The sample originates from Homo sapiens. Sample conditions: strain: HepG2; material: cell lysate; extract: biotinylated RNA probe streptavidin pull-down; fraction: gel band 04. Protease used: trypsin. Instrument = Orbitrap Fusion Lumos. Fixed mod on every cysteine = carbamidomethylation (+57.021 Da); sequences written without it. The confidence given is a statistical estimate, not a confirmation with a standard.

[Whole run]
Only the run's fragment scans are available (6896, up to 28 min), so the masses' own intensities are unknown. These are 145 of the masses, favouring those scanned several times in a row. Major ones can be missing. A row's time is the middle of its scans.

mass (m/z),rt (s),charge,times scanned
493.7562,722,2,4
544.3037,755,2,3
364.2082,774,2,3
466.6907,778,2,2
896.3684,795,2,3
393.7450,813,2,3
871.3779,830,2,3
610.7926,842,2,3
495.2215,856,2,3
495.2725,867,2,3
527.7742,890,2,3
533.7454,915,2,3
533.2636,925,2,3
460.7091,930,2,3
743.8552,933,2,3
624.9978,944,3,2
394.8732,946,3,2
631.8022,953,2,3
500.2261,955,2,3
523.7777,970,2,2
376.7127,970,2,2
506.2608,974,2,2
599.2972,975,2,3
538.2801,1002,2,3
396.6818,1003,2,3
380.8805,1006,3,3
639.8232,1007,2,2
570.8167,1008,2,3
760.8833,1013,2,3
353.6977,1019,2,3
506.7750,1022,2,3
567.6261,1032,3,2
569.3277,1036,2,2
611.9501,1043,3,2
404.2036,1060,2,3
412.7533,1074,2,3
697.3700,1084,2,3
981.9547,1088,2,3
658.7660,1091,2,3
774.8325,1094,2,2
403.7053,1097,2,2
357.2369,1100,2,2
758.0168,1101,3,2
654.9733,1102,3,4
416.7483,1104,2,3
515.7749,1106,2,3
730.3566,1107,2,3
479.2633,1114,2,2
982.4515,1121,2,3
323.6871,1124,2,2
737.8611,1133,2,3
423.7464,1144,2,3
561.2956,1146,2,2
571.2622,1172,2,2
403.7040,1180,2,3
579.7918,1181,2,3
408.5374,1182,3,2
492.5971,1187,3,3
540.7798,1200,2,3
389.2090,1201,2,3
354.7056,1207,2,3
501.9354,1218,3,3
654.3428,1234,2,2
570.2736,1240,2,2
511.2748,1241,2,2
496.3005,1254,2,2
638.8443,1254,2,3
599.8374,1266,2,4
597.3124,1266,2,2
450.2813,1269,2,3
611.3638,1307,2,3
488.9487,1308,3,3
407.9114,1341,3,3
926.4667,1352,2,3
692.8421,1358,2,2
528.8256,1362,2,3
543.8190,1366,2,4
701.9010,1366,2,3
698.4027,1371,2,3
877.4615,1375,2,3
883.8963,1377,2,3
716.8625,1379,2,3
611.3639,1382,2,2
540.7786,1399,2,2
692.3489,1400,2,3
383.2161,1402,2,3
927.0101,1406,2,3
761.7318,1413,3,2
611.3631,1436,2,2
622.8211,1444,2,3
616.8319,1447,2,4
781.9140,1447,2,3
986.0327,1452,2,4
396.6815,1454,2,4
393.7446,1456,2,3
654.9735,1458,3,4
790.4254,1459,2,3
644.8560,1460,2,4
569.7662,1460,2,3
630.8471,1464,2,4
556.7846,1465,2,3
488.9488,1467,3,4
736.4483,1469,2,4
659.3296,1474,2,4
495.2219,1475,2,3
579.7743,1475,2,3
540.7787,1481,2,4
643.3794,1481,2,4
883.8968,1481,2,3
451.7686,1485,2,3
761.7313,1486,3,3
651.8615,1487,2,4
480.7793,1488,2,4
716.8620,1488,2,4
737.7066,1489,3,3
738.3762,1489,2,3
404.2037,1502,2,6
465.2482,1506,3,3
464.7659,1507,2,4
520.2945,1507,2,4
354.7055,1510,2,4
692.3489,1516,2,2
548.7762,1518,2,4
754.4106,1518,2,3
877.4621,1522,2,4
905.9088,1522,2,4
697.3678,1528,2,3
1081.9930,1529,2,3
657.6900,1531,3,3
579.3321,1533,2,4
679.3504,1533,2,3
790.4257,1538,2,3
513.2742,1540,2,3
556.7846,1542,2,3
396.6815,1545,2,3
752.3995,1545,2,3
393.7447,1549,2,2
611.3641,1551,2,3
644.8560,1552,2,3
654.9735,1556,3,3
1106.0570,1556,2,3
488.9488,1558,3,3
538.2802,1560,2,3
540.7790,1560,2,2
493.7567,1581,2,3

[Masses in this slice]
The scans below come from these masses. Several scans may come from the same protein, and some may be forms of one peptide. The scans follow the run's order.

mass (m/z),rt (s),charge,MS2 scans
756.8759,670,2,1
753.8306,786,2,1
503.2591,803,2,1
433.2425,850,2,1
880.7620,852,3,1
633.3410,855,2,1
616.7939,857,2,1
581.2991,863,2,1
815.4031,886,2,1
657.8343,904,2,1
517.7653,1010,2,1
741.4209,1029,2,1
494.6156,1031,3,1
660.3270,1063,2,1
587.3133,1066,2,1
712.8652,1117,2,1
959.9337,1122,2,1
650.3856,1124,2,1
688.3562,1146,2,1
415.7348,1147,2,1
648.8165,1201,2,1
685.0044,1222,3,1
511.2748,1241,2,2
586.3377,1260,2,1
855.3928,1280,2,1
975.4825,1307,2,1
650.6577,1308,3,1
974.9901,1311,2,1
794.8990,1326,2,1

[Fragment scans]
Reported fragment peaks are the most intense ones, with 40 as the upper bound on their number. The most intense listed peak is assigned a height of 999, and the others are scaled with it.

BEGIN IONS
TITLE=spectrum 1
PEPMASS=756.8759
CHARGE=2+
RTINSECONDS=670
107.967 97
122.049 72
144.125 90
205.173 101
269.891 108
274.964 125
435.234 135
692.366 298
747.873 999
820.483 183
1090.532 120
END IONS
Peak annotations:
435.234 y3
692.366 y5
747.873 precursor-H2O++
820.483 y6
Match: EPEEAHKEKPYR (confidence 90%)
From: Polynucleotide 5'-hydroxyl-kinase NOL9 (NOL9, Q5SY16)

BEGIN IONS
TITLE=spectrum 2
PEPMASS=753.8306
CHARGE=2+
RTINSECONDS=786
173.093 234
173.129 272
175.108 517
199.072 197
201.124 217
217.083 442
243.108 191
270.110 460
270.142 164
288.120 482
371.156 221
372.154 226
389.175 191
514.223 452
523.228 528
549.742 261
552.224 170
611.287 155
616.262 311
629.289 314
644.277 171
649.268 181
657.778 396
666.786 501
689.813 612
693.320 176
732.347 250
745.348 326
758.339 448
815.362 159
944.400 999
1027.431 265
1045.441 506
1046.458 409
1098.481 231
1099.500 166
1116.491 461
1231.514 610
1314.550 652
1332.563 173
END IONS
Peak annotations:
173.093 int(TA)
173.129 int(TV-CO)
175.108 y2
199.072 int(DT-H2O)
201.124 int(TV)
217.083 int(DT)
243.108 b3
270.110 int(GET-H2O)
288.120 int(GET)
371.156 b7-NH3++
372.154 b4
514.223 b10-H2O++
523.228 b10++
549.742 b11-H2O++
611.287 b6-H2O
616.262 b12++
629.289 b6
657.778 b13-H2O++
666.786 b13++
689.813 y13++
758.339 b7
815.362 b8
944.400 b9
1027.431 b10-H2O
1045.441 b10
1098.481 b11-H2O
1116.491 b11
1231.514 b12
1314.550 b13-H2O
1332.563 b13
Match: AGNEKEEGETADTVG (confidence 99%)
From: DNA topoisomerase 1 (TOP1, P11387)

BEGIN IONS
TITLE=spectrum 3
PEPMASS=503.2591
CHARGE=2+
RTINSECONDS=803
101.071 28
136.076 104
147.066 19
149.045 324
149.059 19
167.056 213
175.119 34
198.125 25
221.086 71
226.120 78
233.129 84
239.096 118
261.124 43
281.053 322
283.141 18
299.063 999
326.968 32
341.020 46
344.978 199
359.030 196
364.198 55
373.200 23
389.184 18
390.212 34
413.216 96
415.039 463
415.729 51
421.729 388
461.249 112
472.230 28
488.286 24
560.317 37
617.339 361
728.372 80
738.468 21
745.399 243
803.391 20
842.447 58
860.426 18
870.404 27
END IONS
Peak annotations:
101.071 immonium Q
136.076 immonium Y
175.119 y1
233.129 a2
261.124 b2
283.141 int(PQG)
364.198 y7-H2O++
373.200 y7++
389.184 b3
390.212 y3
413.216 y8-NH3++
421.729 y8++
461.249 y4
560.317 y5
617.339 y6
728.372 y7-NH3
745.399 y7
842.447 y8
Match: YPQGVASQR (confidence 99%)
From: Insulin-like growth factor 2 mRNA-binding protein 2 (IGF2BP2, Q9Y6M1)

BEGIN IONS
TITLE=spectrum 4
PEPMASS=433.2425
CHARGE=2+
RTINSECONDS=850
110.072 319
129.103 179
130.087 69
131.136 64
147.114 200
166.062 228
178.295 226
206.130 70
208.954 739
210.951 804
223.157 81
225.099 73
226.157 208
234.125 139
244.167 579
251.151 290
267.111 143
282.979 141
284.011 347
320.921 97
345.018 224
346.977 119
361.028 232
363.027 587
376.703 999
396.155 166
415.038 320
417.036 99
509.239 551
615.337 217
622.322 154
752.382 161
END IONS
Peak annotations:
110.072 immonium H
129.103 y1-H2O
130.087 y1-NH3
147.114 y1
223.157 a2
226.157 y2-H2O
244.167 y2
251.151 b2
267.111 int(HE)
376.703 y6++
396.155 int(HEE)
509.239 b4
615.337 y5
622.322 b5
Match: IHEELPK (confidence 99%)
From: Guanine nucleotide-binding protein-like 3 (GNL3, Q9BVP2)

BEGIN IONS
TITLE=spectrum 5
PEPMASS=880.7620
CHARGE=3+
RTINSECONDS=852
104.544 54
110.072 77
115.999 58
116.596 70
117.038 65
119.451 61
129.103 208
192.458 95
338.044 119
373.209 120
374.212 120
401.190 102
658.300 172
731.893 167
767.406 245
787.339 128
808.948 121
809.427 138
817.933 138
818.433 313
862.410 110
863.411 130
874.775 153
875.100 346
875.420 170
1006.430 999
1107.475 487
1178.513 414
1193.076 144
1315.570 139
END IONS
Peak annotations:
110.072 immonium H
658.300 y12++
731.893 b14++
767.406 b15++
809.427 b16-NH3++
817.933 b16++
863.411 y16++
875.100 precursor-NH3+++
1006.430 y9
1107.475 y10
1178.513 y11
1315.570 y12
Match: KENSGAAEKPVTIHATPEGTSEACR (confidence 60%); or none of these (confidence 40%)
From: Insulin-like growth factor 2 mRNA-binding protein 2 (IGF2BP2, Q9Y6M1), if the peptide is right

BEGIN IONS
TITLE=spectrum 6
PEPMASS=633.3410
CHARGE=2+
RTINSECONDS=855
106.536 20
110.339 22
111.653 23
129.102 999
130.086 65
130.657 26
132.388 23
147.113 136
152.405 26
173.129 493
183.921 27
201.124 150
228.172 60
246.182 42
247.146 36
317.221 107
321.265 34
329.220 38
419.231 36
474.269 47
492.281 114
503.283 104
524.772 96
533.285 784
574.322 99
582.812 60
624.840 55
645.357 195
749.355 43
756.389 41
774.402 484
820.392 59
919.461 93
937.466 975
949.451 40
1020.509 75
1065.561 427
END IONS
Peak annotations:
129.102 y1-H2O
130.086 y1-NH3
147.113 y1
173.129 a2
201.124 b2
228.172 y2-H2O
246.182 y2
317.221 y3
329.220 b3
474.269 b4-H2O
492.281 b4
503.283 y5
524.772 y10-NH3++
533.285 y10++
574.322 y6
582.812 y11++
645.357 y7
756.389 y8-H2O
774.402 y8
919.461 y9-H2O
937.466 y9
1020.509 b10
1065.561 y10
Match: TVKYEAAGEAVK (confidence 99%)
From: NF-kappa-B-repressing factor (NKRF, O15226)

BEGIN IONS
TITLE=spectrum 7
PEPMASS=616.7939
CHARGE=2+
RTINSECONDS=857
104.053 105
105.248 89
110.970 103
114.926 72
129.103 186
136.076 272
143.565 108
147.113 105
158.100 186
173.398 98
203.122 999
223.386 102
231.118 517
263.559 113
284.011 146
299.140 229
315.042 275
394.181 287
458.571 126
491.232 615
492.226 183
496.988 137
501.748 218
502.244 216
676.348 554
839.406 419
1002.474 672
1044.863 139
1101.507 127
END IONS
Peak annotations:
104.053 immonium M
129.103 y1-H2O
136.076 immonium Y
147.113 y1
203.122 a2
231.118 b2
394.181 b3
491.232 y4
501.748 y8++
676.348 y6
839.406 b7
1002.474 y8
Match: MVYYGKPSCK (confidence 99%)
From: Polynucleotide 5'-hydroxyl-kinase NOL9 (NOL9, Q5SY16)

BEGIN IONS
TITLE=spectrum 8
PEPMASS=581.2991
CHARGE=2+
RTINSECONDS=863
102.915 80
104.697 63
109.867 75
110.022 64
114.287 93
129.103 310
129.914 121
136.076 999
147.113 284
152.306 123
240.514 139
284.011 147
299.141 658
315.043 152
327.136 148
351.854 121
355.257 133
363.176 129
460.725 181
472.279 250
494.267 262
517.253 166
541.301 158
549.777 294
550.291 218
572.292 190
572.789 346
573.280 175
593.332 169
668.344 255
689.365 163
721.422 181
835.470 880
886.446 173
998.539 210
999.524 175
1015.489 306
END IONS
Peak annotations:
129.103 y1-H2O
136.076 immonium Y
147.113 y1
299.141 a2
327.136 b2
494.267 y4
572.292 precursor-H2O++
572.789 precursor-NH3++
593.332 y5
668.344 b5
721.422 y6
835.470 y7
998.539 y8
1015.489 b8
Match: YYNKVPVEK plus a sodium ion in place of a proton (+21.982 Da), site not determined (confidence 90%)
From: DNA topoisomerase 1 (TOP1, P11387)

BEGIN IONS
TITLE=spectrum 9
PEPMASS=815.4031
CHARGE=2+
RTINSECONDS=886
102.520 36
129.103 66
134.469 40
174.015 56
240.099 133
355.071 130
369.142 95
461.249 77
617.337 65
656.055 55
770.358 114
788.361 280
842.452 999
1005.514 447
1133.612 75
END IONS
Against scan 3, the neutral mass is about 624.29 Da heavier. The peaks in common include scan 3's y4, y6 and y8.
Peak annotations:
240.099 b2
369.142 b3
461.249 y4
617.337 y6
770.358 b6-H2O
788.361 b6
842.452 y8
1005.514 y9
1133.612 y10
Match: (-17.03)-QQEQKYPQGVASQR (confidence 99%)
From: Insulin-like growth factor 2 mRNA-binding protein 2 (IGF2BP2, Q9Y6M1)

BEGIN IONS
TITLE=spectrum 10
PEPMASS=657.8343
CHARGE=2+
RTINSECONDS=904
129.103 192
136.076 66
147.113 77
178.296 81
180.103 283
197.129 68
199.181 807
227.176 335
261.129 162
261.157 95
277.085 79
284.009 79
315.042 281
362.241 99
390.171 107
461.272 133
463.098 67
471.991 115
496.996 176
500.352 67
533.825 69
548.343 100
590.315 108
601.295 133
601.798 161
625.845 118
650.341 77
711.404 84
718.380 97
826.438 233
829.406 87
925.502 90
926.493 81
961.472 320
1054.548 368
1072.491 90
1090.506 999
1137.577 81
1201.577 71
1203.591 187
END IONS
Peak annotations:
129.103 y1-H2O
136.076 immonium Y
147.113 y1
197.129 b2-CH4SO
261.129 b2
362.241 y3
390.171 b3
548.343 y5
601.295 y10++
601.798 y10++ 13C
711.404 y6
826.438 y7
925.502 y8
1054.548 y9
1137.577 y10-CH4SO
1201.577 y10
Match: IM(+15.99)EVDYSVSKK (confidence 99%)
From: Insulin-like growth factor 2 mRNA-binding protein 2 (IGF2BP2, Q9Y6M1)

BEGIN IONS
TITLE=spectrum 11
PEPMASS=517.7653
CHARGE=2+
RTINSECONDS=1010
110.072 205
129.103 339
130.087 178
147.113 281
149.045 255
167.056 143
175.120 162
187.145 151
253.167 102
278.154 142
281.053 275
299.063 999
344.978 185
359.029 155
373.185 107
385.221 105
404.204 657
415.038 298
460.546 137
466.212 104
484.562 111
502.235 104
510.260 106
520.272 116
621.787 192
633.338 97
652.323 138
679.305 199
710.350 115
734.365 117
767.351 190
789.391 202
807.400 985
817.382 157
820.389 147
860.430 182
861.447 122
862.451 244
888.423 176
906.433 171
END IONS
Peak annotations:
129.103 y1-H2O
130.087 y1-NH3
147.113 y1
404.204 y8++
710.350 y7
789.391 y8-H2O
807.400 y8
817.382 b9
860.430 a10
888.423 b10
Match: GGIPNVEGAAK with a sodium ion in place of a proton (+21.982 Da); the site is not settled (confidence 40%); or none of these (confidence 60%)
From: Guanine nucleotide-binding protein-like 3 (GNL3, Q9BVP2), if the peptide is right

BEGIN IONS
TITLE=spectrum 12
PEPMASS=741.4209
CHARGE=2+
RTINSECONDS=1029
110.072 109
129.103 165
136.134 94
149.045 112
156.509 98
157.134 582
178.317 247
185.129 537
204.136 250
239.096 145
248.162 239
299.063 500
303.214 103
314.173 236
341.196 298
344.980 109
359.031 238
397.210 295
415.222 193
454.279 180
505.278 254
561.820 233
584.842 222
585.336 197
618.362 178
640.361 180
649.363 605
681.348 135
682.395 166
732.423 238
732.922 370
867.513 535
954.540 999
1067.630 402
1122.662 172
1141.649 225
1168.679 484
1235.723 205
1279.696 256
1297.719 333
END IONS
Peak annotations:
110.072 immonium H
129.103 y1-H2O
157.134 a2
185.129 b2
204.136 y2
314.173 b3
341.196 y3
397.210 b4-H2O
415.222 b4
454.279 y4
584.842 y11++
640.361 y12-H2O++
649.363 y12++
682.395 y6
732.423 precursor-H2O++
732.922 precursor-H2O++ 13C
867.513 y8
954.540 y9
1067.630 y10
1141.649 b11
1168.679 y11
1279.696 y12-H2O
1297.719 y12
Match: AIETLSGKVELHGK (confidence 99%)
From: Insulin-like growth factor 2 mRNA-binding protein 2 (IGF2BP2, Q9Y6M1)

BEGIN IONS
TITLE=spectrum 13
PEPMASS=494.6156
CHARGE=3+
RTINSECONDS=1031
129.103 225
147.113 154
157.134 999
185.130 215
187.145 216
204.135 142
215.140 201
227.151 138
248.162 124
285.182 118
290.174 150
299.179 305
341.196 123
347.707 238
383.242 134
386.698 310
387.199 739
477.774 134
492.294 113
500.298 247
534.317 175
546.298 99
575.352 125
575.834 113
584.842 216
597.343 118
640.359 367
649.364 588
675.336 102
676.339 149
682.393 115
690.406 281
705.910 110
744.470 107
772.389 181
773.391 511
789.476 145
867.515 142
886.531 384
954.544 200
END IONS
Same neutral mass as scan 12, at another charge and at about the same time. The peaks in common include scan 12's b2, y2, y3, y6, y8, y9, y11++ and y12++.
Peak annotations:
129.103 y1-H2O
147.113 y1
157.134 a2
185.130 b2
187.145 int(TL-CO)
204.135 y2
215.140 int(TL)
341.196 y3
477.774 y9++
534.317 y10++
575.834 y11-H2O++
584.842 y11++
640.359 y12-H2O++
649.364 y12++
682.393 y6
705.910 y13++
867.515 y8
954.544 y9
Match: AIETLSGKVELHGK (confidence 99%)
From: Insulin-like growth factor 2 mRNA-binding protein 2 (IGF2BP2, Q9Y6M1)

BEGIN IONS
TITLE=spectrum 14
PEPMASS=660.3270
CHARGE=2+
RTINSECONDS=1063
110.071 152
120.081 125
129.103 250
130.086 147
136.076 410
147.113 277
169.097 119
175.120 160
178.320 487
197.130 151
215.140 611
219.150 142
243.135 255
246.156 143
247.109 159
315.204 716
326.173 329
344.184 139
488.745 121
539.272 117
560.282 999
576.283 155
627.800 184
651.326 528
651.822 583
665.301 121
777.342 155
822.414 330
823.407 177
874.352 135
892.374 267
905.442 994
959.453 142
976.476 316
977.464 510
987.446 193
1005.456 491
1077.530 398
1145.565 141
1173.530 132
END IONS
Peak annotations:
129.103 y1-H2O
130.086 y1-NH3
147.113 y1
169.097 int(AP)
215.140 a2
243.135 b2
315.204 y3
326.173 b3-H2O
344.184 b3
488.745 y9++
539.272 y10++
651.326 precursor-H2O++
651.822 precursor-NH3++
874.352 b8-H2O
892.374 b8
905.442 y8
959.453 y9-NH3
976.476 y9
977.464 a9
987.446 b9-H2O
1005.456 b9
1077.530 y10
1173.530 b11
Match: ELTAPDENIPAK with a sodium ion in place of a proton (+21.982 Da); the site is not settled (confidence 90%)
From: DNA topoisomerase 1 (TOP1, P11387)

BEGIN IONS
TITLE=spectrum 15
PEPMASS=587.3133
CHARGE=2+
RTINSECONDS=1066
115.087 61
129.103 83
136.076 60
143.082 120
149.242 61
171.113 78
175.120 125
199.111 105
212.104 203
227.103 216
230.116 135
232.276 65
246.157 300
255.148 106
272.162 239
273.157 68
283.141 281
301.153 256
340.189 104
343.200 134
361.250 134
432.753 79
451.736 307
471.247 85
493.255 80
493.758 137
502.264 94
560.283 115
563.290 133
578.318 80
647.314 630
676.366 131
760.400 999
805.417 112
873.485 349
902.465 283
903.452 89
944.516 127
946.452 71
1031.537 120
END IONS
Peak annotations:
115.087 a2
143.082 b2
175.120 y1
212.104 b3-H2O
230.116 b3
246.157 y2
272.162 int(SAI)
273.157 a4
283.141 b4-H2O
301.153 b4
343.200 int(ASAI)
560.283 y5
578.318 precursor-H2O++
647.314 y6
760.400 y7
873.485 y8
944.516 y9
Match: AASAILSQADAR (confidence 99%)
From: Guanine nucleotide-binding protein-like 3 (GNL3, Q9BVP2)

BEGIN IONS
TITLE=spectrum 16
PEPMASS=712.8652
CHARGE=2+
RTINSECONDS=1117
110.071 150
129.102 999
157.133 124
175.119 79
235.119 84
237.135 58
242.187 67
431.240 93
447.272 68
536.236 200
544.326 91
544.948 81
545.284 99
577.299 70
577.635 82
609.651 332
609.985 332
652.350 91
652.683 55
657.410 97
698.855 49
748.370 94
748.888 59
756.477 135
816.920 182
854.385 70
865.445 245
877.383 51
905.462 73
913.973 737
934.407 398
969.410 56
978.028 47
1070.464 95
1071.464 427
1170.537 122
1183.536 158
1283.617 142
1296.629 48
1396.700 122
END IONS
Peak annotations:
175.119 y1
242.187 b2
854.385 y7
969.410 y8
1070.464 y9
1183.536 y10
1296.629 y11
Match: KLLTDGYACEVR (confidence 90%)
From: NF-kappa-B-repressing factor (NKRF, O15226)
Looks chimeric with: ALKPPHVILVHGEQNEMAR (3+, m/z 713.72): y7 877.383, y8 934.407, y9 1071.464, y10 1170.537, y11 1283.617, y12 1396.700

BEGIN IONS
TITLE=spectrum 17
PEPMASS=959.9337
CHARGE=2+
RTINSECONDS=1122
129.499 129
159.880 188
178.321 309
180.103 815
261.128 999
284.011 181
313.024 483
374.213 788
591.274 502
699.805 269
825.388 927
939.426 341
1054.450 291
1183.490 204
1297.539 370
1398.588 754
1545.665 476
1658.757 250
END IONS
Peak annotations:
261.128 b2
374.213 b3
591.274 y6
699.805 y13++
825.388 y8
939.426 y9
1054.450 y10
1183.490 y11
1297.539 y12
1398.588 y13
1545.665 y14
1658.757 y15
Match: IM(+15.99)LFTNEDNPHGNDSAK (confidence 99%)
From: X-ray repair cross-complementing protein 6 (XRCC6, P12956)

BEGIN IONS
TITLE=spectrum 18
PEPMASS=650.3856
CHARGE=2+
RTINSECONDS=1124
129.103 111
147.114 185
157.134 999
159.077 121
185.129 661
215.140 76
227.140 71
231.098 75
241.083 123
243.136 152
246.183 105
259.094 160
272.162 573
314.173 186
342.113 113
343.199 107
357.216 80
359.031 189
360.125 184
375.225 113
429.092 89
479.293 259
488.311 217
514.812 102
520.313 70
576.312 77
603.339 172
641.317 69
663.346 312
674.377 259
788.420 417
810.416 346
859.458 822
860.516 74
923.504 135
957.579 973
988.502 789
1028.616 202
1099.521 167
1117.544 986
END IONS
Peak annotations:
129.103 y1-H2O
147.114 y1
159.077 b2
272.162 b3
343.199 b4
479.293 y9++
514.812 y10++
520.313 y5
957.579 y9
1028.616 y10
Match: SALAPNLLTSGKK (confidence 99%)
From: DNA-directed RNA polymerase I subunit RPA34 (POLR1G, O15446)

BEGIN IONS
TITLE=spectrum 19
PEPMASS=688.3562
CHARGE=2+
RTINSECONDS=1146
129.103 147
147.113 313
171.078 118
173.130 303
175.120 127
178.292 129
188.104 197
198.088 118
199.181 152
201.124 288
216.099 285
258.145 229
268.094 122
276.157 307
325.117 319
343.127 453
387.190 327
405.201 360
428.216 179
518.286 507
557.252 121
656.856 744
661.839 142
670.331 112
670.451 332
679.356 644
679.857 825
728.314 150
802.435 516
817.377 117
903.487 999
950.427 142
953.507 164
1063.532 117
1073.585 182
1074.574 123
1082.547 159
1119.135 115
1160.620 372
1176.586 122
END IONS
Peak annotations:
129.103 y1-H2O
147.113 y1
188.104 a2
198.088 b2-H2O
216.099 b2
258.145 y2-H2O
276.157 y2
343.127 b4-NH3
387.190 y3-H2O
405.201 y3
518.286 y4
557.252 b6-NH3
679.356 precursor-H2O++
679.857 precursor-H2O++ 13C
802.435 y7
903.487 y8
953.507 b10-H2O
1073.585 y10
1082.547 b11-H2O
1160.620 y11
Match: QSSGLTNGIIEEK (confidence 99%)
From: Guanine nucleotide-binding protein-like 3 (GNL3, Q9BVP2)

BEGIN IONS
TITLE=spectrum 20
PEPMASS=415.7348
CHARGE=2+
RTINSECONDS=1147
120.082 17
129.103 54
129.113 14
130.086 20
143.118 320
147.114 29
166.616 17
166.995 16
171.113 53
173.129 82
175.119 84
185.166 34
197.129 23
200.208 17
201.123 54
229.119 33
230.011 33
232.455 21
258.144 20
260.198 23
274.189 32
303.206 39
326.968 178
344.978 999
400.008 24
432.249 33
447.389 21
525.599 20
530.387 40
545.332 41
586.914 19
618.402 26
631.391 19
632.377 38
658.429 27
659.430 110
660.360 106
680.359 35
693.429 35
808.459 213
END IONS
Peak annotations:
129.103 y1-H2O
130.086 y1-NH3
143.118 a2
147.114 y1
171.113 b2
258.144 a3
303.206 y3
432.249 y4
545.332 y5
660.360 y6
Match: GLDIEGVK (confidence 90%)
From: Probable ATP-dependent RNA helicase DDX27 (DDX27, Q96GQ7)

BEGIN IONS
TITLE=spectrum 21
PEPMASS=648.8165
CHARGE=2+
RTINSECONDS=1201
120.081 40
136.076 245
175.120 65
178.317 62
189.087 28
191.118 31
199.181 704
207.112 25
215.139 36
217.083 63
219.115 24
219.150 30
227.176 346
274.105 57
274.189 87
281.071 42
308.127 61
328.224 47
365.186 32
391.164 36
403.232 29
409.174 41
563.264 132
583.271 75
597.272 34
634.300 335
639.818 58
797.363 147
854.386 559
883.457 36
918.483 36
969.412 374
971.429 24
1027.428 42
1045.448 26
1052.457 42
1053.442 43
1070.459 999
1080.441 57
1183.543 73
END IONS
Compared with scan 16, this peptide measures about 128.10 Da lighter. Recurring here: that scan's y1, y7, y8, y9 and y10.
Peak annotations:
136.076 immonium Y
175.120 y1
189.087 int(TD-CO)
199.181 a2
215.139 int(LT)
217.083 int(TD)
227.176 b2
274.105 int(TDG)
274.189 y2
328.224 b3
403.232 y3
563.264 y4
583.271 y10-H2O++
634.300 y5
639.818 precursor-H2O++
797.363 y6
854.386 y7
969.412 y8
1052.457 y9-H2O
1053.442 y9-NH3
1070.459 y9
1183.543 y10
Match: LLTDGYACEVR (confidence 99%)
From: NF-kappa-B-repressing factor (NKRF, O15226)

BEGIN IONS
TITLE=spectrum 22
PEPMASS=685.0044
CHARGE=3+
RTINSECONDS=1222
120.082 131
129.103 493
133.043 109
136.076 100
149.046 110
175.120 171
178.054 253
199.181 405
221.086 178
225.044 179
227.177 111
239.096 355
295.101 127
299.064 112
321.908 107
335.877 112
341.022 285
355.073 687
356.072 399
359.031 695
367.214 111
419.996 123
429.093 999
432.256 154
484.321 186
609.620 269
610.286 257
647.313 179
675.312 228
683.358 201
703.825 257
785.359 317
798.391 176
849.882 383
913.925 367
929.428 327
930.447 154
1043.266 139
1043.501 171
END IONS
Peak annotations:
120.082 immonium F
133.043 immonium C(cam)
136.076 immonium Y
175.120 y1
199.181 a2
227.177 b2
432.256 y3
484.321 b4
609.620 y14+++
647.313 y15+++
675.312 y10++
683.358 y5
703.825 y11++
785.359 y12++
798.391 y6
849.882 y13++
913.925 y14++
929.428 y7
Match: LLKEYGFCIMDNHKER (confidence 99%)
From: DNA topoisomerase 1 (TOP1, P11387)

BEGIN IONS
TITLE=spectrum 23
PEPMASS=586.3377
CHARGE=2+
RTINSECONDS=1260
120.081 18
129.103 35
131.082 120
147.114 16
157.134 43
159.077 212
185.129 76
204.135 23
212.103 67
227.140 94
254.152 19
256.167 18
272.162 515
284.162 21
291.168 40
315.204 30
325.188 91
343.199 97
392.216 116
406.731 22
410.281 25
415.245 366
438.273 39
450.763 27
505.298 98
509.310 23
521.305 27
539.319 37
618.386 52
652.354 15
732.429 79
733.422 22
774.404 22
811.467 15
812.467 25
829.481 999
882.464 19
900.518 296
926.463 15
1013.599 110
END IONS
Against scan 18, the neutral mass is about 128.10 Da lighter. The peaks in common include that scan's b2, b3, b4 and y1. Moved by the same mass, divided by the ion's charge: that scan's y5 to 392.216 (y4 here), y9 to 829.481 (y8 here), y9++ to 415.245 (y8++ here), y10 to 900.518 (y9 here), y10++ to 450.763 (y9++ here).
Peak annotations:
129.103 y1-H2O
131.082 a2
147.114 y1
157.134 int(AL-CO)
159.077 b2
185.129 int(AL)
204.135 y2
212.103 int(PN)
254.152 b3-H2O
256.167 int(ALA)
272.162 b3
291.168 y3
315.204 a4
325.188 b4-H2O
343.199 b4
392.216 y4
406.731 y8-NH3++
415.245 y8++
438.273 int(PNLL)
450.763 y9++
505.298 y5
539.319 int(PNLLT)
618.386 y6
732.429 y7
811.467 y8-H2O
829.481 y8
900.518 y9
1013.599 y10
Match: SALAPNLLTSGK (confidence 99%)
From: DNA-directed RNA polymerase I subunit RPA34 (POLR1G, O15446)

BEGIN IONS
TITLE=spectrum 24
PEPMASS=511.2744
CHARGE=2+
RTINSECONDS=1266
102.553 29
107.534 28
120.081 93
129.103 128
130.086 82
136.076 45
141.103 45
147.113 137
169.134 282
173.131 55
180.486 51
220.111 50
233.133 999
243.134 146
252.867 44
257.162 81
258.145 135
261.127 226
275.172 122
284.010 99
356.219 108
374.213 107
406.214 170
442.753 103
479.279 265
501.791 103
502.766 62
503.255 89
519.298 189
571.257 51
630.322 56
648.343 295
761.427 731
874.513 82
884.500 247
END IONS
Peak annotations:
129.103 y1-H2O
130.086 y1-NH3
147.113 y1
233.133 a2
243.134 int(LE)
257.162 y2-H2O
258.145 y2-NH3
261.127 b2
275.172 y2
356.219 int(ILE)
374.213 b3
406.214 y3
479.279 precursor-CH4SO++
502.766 precursor-NH3++
503.255 b4
519.298 y4
648.343 y5
761.427 y6
874.513 y7
Match: M(+15.99)ILEIMQK (confidence 99%)
From: Insulin-like growth factor 2 mRNA-binding protein 2 (IGF2BP2, Q9Y6M1)

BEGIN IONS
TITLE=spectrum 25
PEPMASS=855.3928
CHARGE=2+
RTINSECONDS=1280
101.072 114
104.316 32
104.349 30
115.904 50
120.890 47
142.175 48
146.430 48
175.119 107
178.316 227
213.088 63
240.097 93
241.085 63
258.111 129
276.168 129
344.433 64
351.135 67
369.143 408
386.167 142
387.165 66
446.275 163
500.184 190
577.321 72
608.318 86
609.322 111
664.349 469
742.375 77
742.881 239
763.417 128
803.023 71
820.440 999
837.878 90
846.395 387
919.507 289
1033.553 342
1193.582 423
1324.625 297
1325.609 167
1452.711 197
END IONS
Peak annotations:
101.072 a1
175.119 y1
240.097 b2-H2O
241.085 b2-NH3
258.111 b2
276.168 y2
369.143 b3-NH3
386.167 b3
446.275 y4
500.184 b4-NH3
577.321 y5
664.349 y6
763.417 y7
820.440 y8
846.395 precursor-H2O++
919.507 y9
1033.553 y10
1193.582 y11
1324.625 y12
Match: QEQMCNVGVSMGLTR (confidence 99%)
From: Guanine nucleotide-binding protein-like 3 (GNL3, Q9BVP2)

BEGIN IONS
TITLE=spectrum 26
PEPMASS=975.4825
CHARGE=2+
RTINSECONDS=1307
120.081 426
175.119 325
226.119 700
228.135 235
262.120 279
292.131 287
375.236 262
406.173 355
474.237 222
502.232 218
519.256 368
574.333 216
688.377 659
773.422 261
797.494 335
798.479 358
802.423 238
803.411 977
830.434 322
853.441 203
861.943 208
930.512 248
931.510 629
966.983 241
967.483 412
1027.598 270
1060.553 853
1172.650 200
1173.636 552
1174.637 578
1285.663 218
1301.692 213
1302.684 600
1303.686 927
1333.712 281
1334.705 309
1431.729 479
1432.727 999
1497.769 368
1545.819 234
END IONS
Peak annotations:
120.081 immonium F
175.119 y1
228.135 int(NL)
262.120 int(FN)
292.131 b3
375.236 y3
406.173 b4
502.232 b5-NH3
519.256 b5
574.333 y5
688.377 y6
803.411 y7
931.510 y8
966.983 precursor-NH3++
967.483 precursor-NH3++ 13C
1060.553 y9
1173.636 y10
1174.637 y10 13C
1285.663 y11-NH3
1302.684 y11
1303.686 y11 13C
1431.729 y12
Match: SGFNLEELEKN(+0.98)NAQSIR (confidence 85%); or none of these (confidence 15%)
From: Guanine nucleotide-binding protein-like 3 (GNL3, Q9BVP2)

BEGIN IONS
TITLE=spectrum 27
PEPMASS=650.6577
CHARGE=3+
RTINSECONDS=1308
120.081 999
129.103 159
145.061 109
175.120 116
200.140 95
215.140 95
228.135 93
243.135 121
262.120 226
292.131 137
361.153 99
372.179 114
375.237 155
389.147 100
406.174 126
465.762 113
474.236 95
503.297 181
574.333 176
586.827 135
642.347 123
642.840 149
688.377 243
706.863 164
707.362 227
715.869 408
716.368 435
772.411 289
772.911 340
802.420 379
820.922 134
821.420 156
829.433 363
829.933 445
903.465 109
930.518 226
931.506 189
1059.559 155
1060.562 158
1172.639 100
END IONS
The same neutral mass as scan 26, at another charge and at about the same time. A modification may sit on another residue here, which would move the fragments between the two sites. The peaks in common include that scan's b3, y1, y3, y5 and y6.
Peak annotations:
120.081 immonium F
145.061 b2
175.120 y1
215.140 int(LE-CO)
243.135 int(LE)
292.131 b3
372.179 int(LEE)
375.237 y3
389.147 b4-H2O
465.762 y8++
503.297 y4
574.333 y5
586.827 y10++
642.347 y11-H2O++
642.840 y11-NH3++
688.377 y6
706.863 y12-H2O++
707.362 y12-NH3++
715.869 y12++
716.368 y12++ 13C
772.411 y13++
772.911 y13++ 13C
802.420 y7
820.922 y14-H2O++
821.420 y14-H2O++ 13C
829.933 y14++
903.465 y15++
930.518 y8
1059.559 y9
1060.562 y9 13C
1172.639 y10
Match: SGFN(+0.98)LEELEKNNAQSIR (confidence 75%); or SGFNLEELEKNNAQSIR at M+1 (confidence 15%)
A deamidated peptide is hard to tell from a heavier isotope of the unmodified one.
From: Guanine nucleotide-binding protein-like 3 (GNL3, Q9BVP2)

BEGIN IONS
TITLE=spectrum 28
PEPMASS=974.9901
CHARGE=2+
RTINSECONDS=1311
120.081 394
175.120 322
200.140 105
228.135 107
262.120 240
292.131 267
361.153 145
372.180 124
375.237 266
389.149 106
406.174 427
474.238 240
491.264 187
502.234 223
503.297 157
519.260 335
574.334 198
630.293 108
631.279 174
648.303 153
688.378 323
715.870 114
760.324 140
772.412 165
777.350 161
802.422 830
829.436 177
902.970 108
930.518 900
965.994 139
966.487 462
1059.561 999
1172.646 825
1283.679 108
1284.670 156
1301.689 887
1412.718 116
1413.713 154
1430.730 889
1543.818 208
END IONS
Compared with scan 26, the neutral mass is about 0.98 Da lighter. Recurring here: that scan's b3, b4, b5, y1, y3, y5 and y6. Moved by the same mass: that scan's y7 to 802.422, y8 to 930.518, y9 to 1059.561, y10 to 1172.646, y11 to 1301.689.
Peak annotations:
120.081 immonium F
175.120 y1
200.140 int(NL-CO)
228.135 int(NL)
262.120 int(FN)
292.131 b3
372.180 int(LEE)
375.237 y3
389.149 b4-NH3
406.174 b4
491.264 a5
502.234 b5-NH3
503.297 y4
519.260 b5
574.334 y5
630.293 b6-H2O
631.279 b6-NH3
648.303 b6
688.378 y6
715.870 y12++
760.324 b7-NH3
772.412 y13++
777.350 b7
802.422 y7
829.436 y14++
902.970 y15++
930.518 y8
965.994 precursor-H2O++
966.487 precursor-NH3++
1059.561 y9
1172.646 y10
1283.679 y11-H2O
1284.670 y11-NH3
1301.689 y11
1412.718 y12-H2O
1413.713 y12-NH3
1430.730 y12
1543.818 y13
Match: SGFNLEELEKNNAQSIR (confidence 99%)
From: Guanine nucleotide-binding protein-like 3 (GNL3, Q9BVP2)

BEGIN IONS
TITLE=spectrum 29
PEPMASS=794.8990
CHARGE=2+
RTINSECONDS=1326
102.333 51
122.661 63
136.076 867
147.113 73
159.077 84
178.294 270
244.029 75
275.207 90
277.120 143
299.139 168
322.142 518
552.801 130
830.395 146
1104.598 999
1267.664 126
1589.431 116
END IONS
Peak annotations:
136.076 immonium Y
147.113 y1
159.077 b2
275.207 y2
322.142 b3
552.801 y9++
1104.598 y9
1267.664 y10
Match: SAYYPEDLFIDKK (confidence 90%)
From: Glypican-3 (GPC3, P51654)

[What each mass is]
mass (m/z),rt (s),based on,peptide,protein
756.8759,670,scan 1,EPEEAHKEKPYR,NOL9
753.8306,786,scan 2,AGNEKEEGETADTVG,TOP1
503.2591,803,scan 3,YPQGVASQR,IGF2BP2
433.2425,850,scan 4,IHEELPK,GNL3
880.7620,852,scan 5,KENSGAAEKPVTIHATPEGTSEACR (uncertain),"IGF2BP2, if the peptide is right"
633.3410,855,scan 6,TVKYEAAGEAVK,NKRF
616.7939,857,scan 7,MVYYGKPSCK,NOL9
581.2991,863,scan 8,YYNKVPVEK with a sodium ion in place of a proton (+21.982 Da) (unlocalised),TOP1
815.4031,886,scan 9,(-17.03)-QQEQKYPQGVASQR,IGF2BP2
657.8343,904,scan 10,IM(+15.99)EVDYSVSKK,IGF2BP2
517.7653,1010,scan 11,"GGIPNVEGAAK, carrying a sodium ion in place of a proton (+21.982 Da) at an undetermined site (only a guess)","GNL3, if the peptide is right"
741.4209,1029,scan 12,AIETLSGKVELHGK,IGF2BP2
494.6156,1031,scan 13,AIETLSGKVELHGK,IGF2BP2
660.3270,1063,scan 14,ELTAPDENIPAK with a sodium ion in place of a proton (+21.982 Da); the site is not settled,TOP1
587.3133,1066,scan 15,AASAILSQADAR,GNL3
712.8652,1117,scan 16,KLLTDGYACEVR,NKRF
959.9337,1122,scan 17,IM(+15.99)LFTNEDNPHGNDSAK,XRCC6
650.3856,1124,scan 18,SALAPNLLTSGKK,POLR1G
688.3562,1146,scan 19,QSSGLTNGIIEEK,GNL3
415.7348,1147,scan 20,GLDIEGVK,DDX27
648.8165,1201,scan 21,LLTDGYACEVR,NKRF
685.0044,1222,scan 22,LLKEYGFCIMDNHKER,TOP1
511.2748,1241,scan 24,M(+15.99)ILEIMQK,IGF2BP2
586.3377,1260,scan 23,SALAPNLLTSGK,POLR1G
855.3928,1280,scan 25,QEQMCNVGVSMGLTR,GNL3
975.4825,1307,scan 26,SGFNLEELEKN(+0.98)NAQSIR,GNL3
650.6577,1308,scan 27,SGFN(+0.98)LEELEKNNAQSIR (uncertain),GNL3
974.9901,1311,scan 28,SGFNLEELEKNNAQSIR,GNL3
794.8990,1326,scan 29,SAYYPEDLFIDKK,GPC3

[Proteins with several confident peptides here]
- Scans 1 and 7: 2 peptides of Polynucleotide 5'-hydroxyl-kinase NOL9 (NOL9, Q5SY16). These scans cover residues 371-380 and 682-693 of its 702 residues.
- Scans 2, 8, 14 and 22: 4 peptides of DNA topoisomerase 1 (TOP1, P11387). These scans cover residues 334-349, 489-503, 537-545 and 604-615 of its 765 residues.
- Scans 3, 9, 10, 12, 13 and 24: 5 peptides of Insulin-like growth factor 2 mRNA-binding protein 2 (IGF2BP2, Q9Y6M1). These scans cover residues 54-78, 257-264 and 584-597 of its 599 residues. Scan 5 may belong here too.
- Scans 4, 15, 19, 25, 26, 27 and 28: 5 peptides of Guanine nucleotide-binding protein-like 3 (GNL3, Q9BVP2). These scans cover residues 276-290, 336-347, 425-441, 455-467 and 469-475 of its 549 residues. Scan 11 may belong here too.
- Scans 6, 16 and 21: 3 peptides of NF-kappa-B-repressing factor (NKRF, O15226). These scans cover residues 234-245 and 498-509 of its 690 residues.
- Scans 18 and 23: 2 peptides of DNA-directed RNA polymerase I subunit RPA34 (POLR1G, O15446). These scans cover residues 163-175 of its 510 residues.